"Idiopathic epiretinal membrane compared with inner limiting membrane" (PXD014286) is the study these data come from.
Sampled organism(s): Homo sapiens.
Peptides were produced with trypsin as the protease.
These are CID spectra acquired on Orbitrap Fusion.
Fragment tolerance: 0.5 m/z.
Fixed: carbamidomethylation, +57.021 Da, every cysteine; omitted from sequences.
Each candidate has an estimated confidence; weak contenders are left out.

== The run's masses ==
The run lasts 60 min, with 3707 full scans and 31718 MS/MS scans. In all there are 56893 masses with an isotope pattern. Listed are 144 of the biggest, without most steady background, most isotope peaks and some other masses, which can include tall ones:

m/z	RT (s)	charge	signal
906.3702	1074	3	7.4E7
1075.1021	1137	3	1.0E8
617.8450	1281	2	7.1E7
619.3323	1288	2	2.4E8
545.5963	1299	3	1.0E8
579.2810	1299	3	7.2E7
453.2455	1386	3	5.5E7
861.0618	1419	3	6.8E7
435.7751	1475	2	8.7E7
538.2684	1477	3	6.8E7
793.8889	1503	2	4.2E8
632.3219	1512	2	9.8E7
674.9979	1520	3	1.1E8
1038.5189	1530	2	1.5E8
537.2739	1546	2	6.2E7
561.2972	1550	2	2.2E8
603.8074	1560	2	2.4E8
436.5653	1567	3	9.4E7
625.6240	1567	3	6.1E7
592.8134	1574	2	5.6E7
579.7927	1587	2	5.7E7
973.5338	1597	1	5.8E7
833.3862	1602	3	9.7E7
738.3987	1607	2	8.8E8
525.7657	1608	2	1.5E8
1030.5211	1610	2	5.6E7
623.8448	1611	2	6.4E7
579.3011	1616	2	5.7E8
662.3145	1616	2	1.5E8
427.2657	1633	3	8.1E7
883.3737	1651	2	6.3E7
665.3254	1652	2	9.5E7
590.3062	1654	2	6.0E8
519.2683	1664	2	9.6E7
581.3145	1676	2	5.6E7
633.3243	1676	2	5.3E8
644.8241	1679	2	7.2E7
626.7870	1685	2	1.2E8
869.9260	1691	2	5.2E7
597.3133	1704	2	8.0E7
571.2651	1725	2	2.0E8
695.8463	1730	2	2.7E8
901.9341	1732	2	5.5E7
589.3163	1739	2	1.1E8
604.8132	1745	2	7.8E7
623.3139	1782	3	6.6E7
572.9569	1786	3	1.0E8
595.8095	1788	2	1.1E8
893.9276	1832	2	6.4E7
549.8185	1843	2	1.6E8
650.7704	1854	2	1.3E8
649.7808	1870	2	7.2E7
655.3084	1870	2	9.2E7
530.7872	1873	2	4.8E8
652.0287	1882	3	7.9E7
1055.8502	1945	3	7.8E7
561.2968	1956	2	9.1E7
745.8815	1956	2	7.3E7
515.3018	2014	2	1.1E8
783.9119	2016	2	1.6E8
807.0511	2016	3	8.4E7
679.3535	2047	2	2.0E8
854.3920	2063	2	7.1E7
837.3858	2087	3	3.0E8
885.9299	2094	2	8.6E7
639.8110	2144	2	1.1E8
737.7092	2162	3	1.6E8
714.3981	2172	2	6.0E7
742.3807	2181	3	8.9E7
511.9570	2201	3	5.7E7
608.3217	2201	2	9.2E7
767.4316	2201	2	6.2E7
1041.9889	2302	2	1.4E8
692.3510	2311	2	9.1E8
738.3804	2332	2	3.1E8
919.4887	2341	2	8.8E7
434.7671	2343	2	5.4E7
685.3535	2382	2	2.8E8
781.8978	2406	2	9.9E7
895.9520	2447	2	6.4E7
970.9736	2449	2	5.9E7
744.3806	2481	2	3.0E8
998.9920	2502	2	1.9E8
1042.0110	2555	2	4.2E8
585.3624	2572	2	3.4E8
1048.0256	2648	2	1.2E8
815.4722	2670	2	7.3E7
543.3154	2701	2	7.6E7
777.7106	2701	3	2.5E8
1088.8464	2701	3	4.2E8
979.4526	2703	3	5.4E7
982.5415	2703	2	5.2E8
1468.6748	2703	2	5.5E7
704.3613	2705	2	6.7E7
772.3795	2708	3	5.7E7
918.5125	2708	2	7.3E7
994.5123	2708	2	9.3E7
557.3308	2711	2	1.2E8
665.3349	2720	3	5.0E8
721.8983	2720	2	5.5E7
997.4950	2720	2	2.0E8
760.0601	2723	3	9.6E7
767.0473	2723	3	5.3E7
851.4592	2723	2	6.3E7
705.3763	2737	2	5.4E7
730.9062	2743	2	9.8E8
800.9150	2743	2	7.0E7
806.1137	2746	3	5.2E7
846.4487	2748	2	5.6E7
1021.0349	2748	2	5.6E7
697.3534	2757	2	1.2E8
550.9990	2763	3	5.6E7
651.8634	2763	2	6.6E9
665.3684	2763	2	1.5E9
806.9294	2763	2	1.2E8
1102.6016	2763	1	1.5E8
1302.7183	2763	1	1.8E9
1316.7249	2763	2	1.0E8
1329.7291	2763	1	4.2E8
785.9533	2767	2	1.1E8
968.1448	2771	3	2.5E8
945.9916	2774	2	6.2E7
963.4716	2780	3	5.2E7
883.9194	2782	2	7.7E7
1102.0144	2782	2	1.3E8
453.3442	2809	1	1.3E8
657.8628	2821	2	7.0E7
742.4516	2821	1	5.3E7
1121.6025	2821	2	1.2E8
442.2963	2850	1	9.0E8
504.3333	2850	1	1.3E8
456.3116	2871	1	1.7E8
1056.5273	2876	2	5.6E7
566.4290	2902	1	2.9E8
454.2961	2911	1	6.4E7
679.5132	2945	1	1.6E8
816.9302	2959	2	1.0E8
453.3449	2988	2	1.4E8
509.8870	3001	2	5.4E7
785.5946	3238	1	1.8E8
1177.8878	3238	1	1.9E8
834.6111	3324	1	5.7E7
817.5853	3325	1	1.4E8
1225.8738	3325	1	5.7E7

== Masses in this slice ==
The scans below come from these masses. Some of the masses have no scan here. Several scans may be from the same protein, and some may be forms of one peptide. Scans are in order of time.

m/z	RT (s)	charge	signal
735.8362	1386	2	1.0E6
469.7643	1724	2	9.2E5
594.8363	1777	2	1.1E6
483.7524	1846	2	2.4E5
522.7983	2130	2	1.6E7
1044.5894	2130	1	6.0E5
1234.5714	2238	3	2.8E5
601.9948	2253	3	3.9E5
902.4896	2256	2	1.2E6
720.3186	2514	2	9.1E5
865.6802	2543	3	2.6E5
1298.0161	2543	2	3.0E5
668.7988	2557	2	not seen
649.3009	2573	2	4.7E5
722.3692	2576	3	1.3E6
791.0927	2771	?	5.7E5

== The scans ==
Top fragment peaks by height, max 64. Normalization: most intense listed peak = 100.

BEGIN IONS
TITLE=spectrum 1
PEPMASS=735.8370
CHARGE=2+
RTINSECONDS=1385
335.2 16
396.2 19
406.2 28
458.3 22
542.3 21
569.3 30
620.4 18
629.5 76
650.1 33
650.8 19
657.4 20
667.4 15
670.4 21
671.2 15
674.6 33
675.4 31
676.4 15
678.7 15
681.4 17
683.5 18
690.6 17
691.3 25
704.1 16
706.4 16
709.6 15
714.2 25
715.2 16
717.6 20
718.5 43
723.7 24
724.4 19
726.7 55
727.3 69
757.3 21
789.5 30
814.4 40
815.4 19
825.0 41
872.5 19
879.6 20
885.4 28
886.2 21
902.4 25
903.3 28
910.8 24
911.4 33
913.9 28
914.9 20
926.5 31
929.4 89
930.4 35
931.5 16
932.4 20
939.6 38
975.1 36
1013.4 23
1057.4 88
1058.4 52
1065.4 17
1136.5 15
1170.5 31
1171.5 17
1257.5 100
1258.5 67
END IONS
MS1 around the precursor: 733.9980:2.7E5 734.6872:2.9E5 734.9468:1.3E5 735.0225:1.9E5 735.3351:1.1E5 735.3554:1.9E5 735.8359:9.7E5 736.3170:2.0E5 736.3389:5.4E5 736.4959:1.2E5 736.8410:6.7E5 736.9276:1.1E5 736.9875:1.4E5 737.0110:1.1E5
Possible peptides:
#1 NVSLQDSGTYACR	very strong, 99%
Labelled peaks:
y11 1257.5
y8 929.4
y9 1057.4
y11 2+ 629.5
y6 727.3
y11 isotope 1258.5
precursor-H2O 2+ 726.7
y9 isotope 1058.4
y7 814.4
y8 isotope 930.4
y10 1170.5
y4 569.3
b9-NH3 885.4
y3 406.2
b9 902.4
y5 670.4
b9-NH3 isotope 886.2
b5 542.3
b6 657.4
b4-H2O 396.2
y7 isotope 815.4
b10 1065.4
y10 isotope 1171.5
y2 335.2
b11 1136.5

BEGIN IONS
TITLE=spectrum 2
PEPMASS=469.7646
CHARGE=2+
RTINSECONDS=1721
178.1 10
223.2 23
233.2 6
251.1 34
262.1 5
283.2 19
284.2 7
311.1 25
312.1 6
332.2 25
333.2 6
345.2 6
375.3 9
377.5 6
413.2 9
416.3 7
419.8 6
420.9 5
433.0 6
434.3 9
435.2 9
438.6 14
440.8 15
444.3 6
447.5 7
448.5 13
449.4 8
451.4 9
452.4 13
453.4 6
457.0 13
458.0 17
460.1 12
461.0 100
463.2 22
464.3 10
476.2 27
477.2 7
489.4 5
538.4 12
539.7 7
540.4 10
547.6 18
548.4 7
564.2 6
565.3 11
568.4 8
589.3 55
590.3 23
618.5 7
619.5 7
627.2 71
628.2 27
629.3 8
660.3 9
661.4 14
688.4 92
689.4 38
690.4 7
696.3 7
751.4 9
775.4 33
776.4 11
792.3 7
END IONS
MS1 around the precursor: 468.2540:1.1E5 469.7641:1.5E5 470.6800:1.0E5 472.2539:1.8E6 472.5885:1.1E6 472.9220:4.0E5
Possible peptides:
#1 YSVLTIDK	very strong, 99%
Labelled peaks:
precursor-H2O 2+ 461.0
y6 688.4
y5 589.3
y6 isotope 689.4
b2 251.1
y7 775.4
y4 476.2
b3-H2O 332.2
a2 223.2
y5 isotope 590.3
b4 463.2
y7 isotope 776.4
y3 375.3
a4 435.2
b7 792.3
y4 isotope 477.2
b5 564.2
b2-H2O 233.2
y2 262.1

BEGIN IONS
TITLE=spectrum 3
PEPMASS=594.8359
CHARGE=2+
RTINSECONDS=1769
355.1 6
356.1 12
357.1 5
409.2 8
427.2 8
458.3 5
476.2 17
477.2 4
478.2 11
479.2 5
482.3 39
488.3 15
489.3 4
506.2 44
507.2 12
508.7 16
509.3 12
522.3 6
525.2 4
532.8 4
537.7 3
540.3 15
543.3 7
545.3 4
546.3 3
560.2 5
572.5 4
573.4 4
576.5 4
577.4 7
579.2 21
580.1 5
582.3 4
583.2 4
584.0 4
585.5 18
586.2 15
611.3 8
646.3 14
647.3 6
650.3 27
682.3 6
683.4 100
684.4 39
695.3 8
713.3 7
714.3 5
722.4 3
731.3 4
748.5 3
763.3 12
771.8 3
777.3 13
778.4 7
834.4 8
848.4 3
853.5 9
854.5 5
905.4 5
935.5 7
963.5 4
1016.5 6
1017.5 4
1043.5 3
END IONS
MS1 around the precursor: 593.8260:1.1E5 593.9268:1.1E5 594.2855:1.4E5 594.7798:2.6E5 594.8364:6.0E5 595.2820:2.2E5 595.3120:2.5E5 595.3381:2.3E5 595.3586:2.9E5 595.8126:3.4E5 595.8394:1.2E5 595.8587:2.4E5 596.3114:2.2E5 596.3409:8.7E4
Possible peptides:
#1 TAYGIPQPTIK	very strong, 99%
Labelled peaks:
y6 683.4
b5 506.2
y6 isotope 684.4
y9 2+ 508.7
b5-H2O 488.3
b5 isotope 507.2
a5 478.2
y8 853.5
b7-H2O 713.3
y9 1016.5
y8 isotope 854.5
y4 458.3
b5-H2O isotope 489.3
b7 731.3
y9 isotope 1017.5

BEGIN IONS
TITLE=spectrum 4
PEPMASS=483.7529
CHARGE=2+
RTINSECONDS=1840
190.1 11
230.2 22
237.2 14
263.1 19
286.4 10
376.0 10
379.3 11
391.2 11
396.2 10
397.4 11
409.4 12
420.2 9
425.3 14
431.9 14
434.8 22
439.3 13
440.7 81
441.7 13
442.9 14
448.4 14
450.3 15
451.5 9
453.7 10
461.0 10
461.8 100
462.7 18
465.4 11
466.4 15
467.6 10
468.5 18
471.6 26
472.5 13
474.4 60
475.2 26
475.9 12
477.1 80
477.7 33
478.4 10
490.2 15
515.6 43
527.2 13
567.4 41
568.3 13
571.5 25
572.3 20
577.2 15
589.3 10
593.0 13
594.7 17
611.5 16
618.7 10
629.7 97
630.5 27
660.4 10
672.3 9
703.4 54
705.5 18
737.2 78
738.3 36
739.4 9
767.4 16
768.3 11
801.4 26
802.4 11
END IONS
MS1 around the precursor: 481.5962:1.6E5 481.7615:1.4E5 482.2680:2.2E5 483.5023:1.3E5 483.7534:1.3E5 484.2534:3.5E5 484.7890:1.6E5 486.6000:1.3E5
Possible peptides:
#1 TKPLMTEF	strong, 95%
Labelled peaks:
y6 737.2
precursor-H2O 2+ 474.4
y6 isotope 738.3
b7 801.4
b5 571.5
b2 230.2
y4 527.2
b7 isotope 802.4
y3 396.2
b6 672.3

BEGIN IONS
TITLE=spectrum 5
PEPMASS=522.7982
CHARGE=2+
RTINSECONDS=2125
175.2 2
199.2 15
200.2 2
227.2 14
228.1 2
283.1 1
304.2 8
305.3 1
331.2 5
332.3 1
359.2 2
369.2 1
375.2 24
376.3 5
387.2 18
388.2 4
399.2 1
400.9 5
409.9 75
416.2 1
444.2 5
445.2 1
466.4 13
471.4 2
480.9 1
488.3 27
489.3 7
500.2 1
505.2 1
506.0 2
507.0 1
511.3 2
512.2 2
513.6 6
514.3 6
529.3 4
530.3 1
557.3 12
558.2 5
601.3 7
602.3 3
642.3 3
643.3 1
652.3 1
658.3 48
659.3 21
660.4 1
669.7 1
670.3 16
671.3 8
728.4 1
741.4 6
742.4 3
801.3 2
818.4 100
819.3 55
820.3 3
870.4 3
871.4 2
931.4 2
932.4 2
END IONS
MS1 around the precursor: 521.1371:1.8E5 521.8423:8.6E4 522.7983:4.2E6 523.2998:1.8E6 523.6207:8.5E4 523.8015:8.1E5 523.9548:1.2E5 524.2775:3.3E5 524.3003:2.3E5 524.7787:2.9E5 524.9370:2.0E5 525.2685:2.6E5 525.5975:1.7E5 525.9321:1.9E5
Possible peptides:
#1 LLCGLLAER	very strong, 99%
Labelled peaks:
y7 818.4
y7 2+ 409.9
y7 isotope 819.3
y6 658.3
y4 488.3
y3 375.2
y6 isotope 659.3
b3 387.2
b6 670.3
a2 199.2
b2 227.2
y8 2+ 466.4
b5 557.3
y2 304.2
b6 isotope 671.3
y4 isotope 489.3
y5 601.3
b7 741.4
b4 444.2
b5 isotope 558.2
y3 isotope 376.3
b3 isotope 388.2
a5 529.3
b7 isotope 742.4
y5 isotope 602.3
b8 870.4
y8 931.4
y1 175.2
y8 isotope 932.4
b4 isotope 445.2

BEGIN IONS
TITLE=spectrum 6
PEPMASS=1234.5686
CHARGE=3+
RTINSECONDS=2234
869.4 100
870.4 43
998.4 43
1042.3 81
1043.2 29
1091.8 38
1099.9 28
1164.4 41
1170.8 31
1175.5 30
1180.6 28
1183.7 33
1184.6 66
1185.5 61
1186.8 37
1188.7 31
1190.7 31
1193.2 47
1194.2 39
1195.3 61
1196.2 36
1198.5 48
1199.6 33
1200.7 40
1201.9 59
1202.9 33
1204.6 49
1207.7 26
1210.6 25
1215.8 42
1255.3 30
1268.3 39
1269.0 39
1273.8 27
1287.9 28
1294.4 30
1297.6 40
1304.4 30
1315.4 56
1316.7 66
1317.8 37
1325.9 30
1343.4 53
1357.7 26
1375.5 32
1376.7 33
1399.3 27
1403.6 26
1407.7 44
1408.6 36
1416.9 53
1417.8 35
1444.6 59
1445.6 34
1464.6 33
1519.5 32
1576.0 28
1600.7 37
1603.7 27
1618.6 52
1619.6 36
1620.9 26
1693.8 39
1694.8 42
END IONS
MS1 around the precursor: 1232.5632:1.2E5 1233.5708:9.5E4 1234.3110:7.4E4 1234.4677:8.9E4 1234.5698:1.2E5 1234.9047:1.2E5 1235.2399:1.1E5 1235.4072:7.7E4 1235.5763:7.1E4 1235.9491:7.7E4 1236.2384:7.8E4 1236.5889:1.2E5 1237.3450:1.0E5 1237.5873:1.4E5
Possible peptides:
#1 TEEQKTEVEETAGSVPAEELVEMDAEPQEAEPAK picked at isotope +1	moderate, 75%
Labelled peaks:
y8 869.4
y19 2+ 1042.3
y11 1184.6
b24 2+ 1316.7
y11 isotope 1185.5
y13 1444.6
y12 1315.4
b26 2+ 1416.9
b15 1618.6
y8 isotope 870.4
y9 998.4
b31 2+ 1693.8
y20 2+ 1091.8
b15 isotope 1619.6
y13 isotope 1445.6
b12 isotope 1376.7
b12 1375.5
b14 1519.5
b11 1304.4
a10 1175.5
b12-H2O 1357.7

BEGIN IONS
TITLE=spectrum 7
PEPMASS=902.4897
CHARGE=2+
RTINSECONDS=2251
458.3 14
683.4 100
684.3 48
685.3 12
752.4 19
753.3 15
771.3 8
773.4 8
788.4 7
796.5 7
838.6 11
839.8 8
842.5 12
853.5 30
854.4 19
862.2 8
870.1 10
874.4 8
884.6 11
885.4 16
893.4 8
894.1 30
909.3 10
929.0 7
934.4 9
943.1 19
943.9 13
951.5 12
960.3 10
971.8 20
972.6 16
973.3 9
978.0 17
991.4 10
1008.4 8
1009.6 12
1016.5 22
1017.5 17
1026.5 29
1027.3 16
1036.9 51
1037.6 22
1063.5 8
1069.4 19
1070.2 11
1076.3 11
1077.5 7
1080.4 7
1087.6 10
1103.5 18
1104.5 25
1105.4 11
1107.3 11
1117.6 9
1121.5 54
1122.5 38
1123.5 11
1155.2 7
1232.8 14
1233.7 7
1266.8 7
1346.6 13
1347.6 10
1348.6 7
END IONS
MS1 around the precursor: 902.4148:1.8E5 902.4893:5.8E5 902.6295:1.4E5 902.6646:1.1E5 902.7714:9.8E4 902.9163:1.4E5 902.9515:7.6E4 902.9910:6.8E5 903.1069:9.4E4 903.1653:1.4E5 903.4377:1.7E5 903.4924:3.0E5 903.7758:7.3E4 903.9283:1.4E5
Relative to scan 3, this peptide measures about 615.31 Da heavier. Recurring here: scan 3's y4, y6, y8 and y9. Moved by the same mass: that scan's b5 to 1121.5 (b10 here), b7 to 1346.6 (b12 here).
Possible peptides:
#1 QILTCTAYGIPQPTIK	very strong, 99%
Labelled peaks:
y6 683.4
b10 1121.5
y6 isotope 684.3
b10 isotope 1122.5
y8 853.5
b10-NH3 1104.5
y9 1016.5
y8 isotope 854.4
b10-H2O 1103.5
y9 isotope 1017.5
y4 458.3
b12 1346.6
b8 951.5
b10-NH3 isotope 1105.4
y15 2+ 838.6
b12 isotope 1347.6
b9-NH3 991.4
y10 1087.6
b8-NH3 934.4
precursor-H2O 2+ 893.4
b7-NH3 771.3
b9 1008.4
y7 796.5
b7 788.4

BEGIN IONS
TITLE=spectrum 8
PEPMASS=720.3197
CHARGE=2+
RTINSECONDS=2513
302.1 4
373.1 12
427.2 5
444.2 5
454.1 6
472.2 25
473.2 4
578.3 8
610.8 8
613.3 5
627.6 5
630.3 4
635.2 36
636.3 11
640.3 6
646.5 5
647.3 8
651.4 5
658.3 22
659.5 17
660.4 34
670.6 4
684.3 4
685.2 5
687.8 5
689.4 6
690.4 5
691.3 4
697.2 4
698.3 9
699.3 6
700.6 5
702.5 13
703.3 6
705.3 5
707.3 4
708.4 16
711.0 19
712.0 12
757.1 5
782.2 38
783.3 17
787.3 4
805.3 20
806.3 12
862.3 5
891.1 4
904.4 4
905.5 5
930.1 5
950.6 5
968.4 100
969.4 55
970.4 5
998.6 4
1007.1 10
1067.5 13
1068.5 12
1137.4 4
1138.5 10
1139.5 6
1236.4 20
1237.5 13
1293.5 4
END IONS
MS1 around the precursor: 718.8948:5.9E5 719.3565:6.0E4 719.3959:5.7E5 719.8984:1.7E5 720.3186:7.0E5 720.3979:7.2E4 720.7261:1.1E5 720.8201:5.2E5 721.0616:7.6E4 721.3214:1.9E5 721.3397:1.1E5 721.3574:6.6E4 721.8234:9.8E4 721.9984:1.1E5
Possible peptides:
#1 DGEAVWFGCDVGK	very strong, 99%
Labelled peaks:
y8 968.4
y8 isotope 969.4
y7 782.2
y6 635.2
b5 472.2
b6 658.3
b7 805.3
b11 1236.4
y7 isotope 783.3
b11 isotope 1237.5
y9 1067.5
b4 373.1
b7 isotope 806.3
y6 isotope 636.3
y10 1138.5
y5 578.3
b5-H2O 454.1
y10 isotope 1139.5
b6-H2O 640.3
a5 444.2
b8 862.3
b12 1293.5
b10 1137.4
b3 302.1
b5 isotope 473.2
b7-H2O 787.3
a6 630.3

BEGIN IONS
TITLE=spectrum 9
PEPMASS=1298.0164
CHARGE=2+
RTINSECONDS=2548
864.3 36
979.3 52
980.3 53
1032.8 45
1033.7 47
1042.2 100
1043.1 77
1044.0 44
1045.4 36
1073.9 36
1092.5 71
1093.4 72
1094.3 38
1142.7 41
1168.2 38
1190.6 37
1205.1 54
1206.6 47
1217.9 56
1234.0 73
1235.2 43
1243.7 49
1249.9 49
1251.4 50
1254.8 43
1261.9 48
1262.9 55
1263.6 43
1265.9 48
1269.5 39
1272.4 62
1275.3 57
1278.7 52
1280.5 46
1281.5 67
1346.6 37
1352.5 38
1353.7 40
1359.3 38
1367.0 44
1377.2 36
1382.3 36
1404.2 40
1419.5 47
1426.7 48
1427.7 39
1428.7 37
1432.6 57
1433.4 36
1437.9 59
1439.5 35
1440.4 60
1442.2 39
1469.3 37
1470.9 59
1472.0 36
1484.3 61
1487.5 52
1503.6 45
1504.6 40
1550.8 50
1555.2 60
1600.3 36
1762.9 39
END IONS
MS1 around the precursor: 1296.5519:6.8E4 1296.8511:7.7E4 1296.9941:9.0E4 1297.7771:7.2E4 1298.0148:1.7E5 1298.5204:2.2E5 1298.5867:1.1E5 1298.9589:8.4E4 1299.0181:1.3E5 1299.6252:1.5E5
Possible peptides:
#1 CDFCSNNEESFILDADSNMGNR	strong, 90%
Labelled peaks:
y10 1092.5
y9 979.3
b12 1503.6
b12 isotope 1504.6
y12 isotope 1353.7
y12 1352.5
y8 864.3
y13 1439.5

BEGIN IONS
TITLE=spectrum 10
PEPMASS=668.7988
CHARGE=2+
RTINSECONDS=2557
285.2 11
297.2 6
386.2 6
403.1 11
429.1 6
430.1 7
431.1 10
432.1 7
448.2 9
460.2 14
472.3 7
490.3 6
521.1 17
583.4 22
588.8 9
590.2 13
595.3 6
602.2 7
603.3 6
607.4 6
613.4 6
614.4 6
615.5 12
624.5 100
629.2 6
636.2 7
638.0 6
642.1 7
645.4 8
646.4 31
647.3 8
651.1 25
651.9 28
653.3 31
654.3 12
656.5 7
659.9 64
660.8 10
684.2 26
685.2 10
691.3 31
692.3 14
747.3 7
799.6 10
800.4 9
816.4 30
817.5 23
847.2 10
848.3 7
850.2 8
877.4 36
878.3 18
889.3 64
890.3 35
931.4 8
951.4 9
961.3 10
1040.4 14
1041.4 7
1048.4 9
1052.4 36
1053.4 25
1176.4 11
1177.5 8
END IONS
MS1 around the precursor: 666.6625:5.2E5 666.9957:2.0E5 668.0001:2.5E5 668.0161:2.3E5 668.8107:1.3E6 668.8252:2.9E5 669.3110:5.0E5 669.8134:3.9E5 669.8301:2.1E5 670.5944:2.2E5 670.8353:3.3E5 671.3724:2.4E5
Possible peptides:
#1 VYINYYDMNAA	very strong, 99%
Labelled peaks:
precursor-H2O 2+ 659.9
b5 653.3
b6 816.4
y6 684.2
y5 521.1
b5 isotope 654.3
b9 1176.4
y8 961.3
y6 isotope 685.2
y7 847.2
b9 isotope 1177.5
b7 931.4
b5-NH3 636.2
y7 isotope 848.3
b4-H2O 472.3
b4 490.3

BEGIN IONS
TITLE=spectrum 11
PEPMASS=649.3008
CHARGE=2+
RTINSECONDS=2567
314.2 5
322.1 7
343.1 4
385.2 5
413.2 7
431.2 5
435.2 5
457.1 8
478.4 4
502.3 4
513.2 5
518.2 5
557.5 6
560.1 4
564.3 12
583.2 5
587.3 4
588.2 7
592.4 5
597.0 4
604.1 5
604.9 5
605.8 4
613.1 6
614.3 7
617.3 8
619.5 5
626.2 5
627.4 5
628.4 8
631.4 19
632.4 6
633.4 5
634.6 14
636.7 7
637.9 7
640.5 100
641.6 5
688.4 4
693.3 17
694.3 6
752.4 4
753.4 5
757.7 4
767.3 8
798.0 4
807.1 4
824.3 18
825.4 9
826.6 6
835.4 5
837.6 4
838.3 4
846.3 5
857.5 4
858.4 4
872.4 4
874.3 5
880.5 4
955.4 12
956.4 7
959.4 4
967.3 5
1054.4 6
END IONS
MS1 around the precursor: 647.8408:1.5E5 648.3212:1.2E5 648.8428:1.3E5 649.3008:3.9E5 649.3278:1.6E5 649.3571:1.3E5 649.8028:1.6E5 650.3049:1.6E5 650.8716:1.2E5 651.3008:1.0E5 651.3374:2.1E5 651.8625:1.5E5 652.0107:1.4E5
Possible peptides:
#1 QDVMMEEIFR	very strong, 99%
Labelled peaks:
precursor-H2O 2+ 640.5
y6 824.3
y5 693.3
y7 955.4
y4 564.3
y6 isotope 825.4
b4-NH3 457.1
y7 isotope 956.4
y2 322.1
b5-NH3 588.2
y5 isotope 694.3
y8 1054.4
y3 435.2
b7-NH3 846.3
b3 343.1
b8-NH3 959.4

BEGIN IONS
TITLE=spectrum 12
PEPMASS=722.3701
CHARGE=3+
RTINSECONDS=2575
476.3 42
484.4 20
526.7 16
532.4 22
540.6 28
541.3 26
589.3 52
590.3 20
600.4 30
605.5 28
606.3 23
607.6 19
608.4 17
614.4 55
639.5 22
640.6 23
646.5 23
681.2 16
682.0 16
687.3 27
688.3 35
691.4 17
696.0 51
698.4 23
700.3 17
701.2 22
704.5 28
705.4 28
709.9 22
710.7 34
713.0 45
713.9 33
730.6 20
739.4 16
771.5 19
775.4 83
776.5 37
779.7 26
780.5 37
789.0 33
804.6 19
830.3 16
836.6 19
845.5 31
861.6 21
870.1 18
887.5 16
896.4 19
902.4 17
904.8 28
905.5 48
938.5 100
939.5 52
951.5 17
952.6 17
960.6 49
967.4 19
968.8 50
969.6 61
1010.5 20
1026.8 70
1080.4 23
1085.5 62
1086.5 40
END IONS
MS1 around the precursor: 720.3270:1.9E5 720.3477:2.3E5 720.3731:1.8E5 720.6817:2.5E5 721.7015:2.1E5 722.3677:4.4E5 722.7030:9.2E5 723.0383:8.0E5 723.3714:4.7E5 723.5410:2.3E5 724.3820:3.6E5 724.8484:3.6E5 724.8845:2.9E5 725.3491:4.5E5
Against scan 2, this peptide measures about 1226.57 Da heavier. The peaks in common include that scan's y4, y5, y6 and y7.
Possible peptides:
#1 IDQSNSHANIFYSVLTIDK	very strong, 99%
Labelled peaks:
y8 938.5
y7 775.4
y18 2+ 1026.8
y9 1085.5
b11 2+ 614.4
y5 589.3
y8 isotope 939.5
b12 2+ 696.0
y17 2+ 968.8
y4 476.3
y9 isotope 1086.5
y7 isotope 776.5
y6 688.3
b14 2+ 789.0
b15 2+ 845.5
b10 2+ 540.6
b10 1080.4
y15 2+ 861.6
b9 2+ 484.4
y5 isotope 590.3
b9 967.4
y14 2+ 804.6
b17 2+ 952.6
b13 2+ 739.4

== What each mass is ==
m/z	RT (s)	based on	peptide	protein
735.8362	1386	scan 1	NVSLQDSGTYACR	FLT1
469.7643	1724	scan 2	YSVLTIDK	FLT1
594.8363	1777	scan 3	TAYGIPQPTIK	FLT1
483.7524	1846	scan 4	TKPLMTEF	ITIH5
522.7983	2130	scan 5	LLCGLLAER	MIF
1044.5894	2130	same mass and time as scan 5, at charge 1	LLCGLLAER	MIF
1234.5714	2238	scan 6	TEEQKTEVEETAGSVPAEELVEMDAEPQEAEPAK picked at isotope +1 (uncertain)	AKAP12, if the peptide is right
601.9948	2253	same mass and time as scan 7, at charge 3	QILTCTAYGIPQPTIK	FLT1
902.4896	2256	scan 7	QILTCTAYGIPQPTIK	FLT1
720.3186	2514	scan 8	DGEAVWFGCDVGK	BLMH
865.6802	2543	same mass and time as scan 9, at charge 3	CDFCSNNEESFILDADSNMGNR	FLT1
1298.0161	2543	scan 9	CDFCSNNEESFILDADSNMGNR	FLT1
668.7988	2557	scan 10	VYINYYDMNAA	MIF
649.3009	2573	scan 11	QDVMMEEIFR	BLMH
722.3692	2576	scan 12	IDQSNSHANIFYSVLTIDK	FLT1
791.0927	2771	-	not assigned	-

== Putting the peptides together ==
- Scans 1, 2, 3, 7, 9 and 12: 6 peptides of Vascular endothelial growth factor receptor 1 (FLT1, P17948). These scans cover residues 282-300, 450-465, 480-501 and 625-637 of its 1338 residues.
- Scans 5 and 10: 2 peptides of Macrophage migration inhibitory factor (MIF, P14174). These scans cover residues 79-87 and 95-105 of its 115 residues.
- Scans 8 and 11: 2 peptides of Bleomycin hydrolase (BLMH, Q13867). These scans cover residues 209-218 and 318-330 of its 455 residues.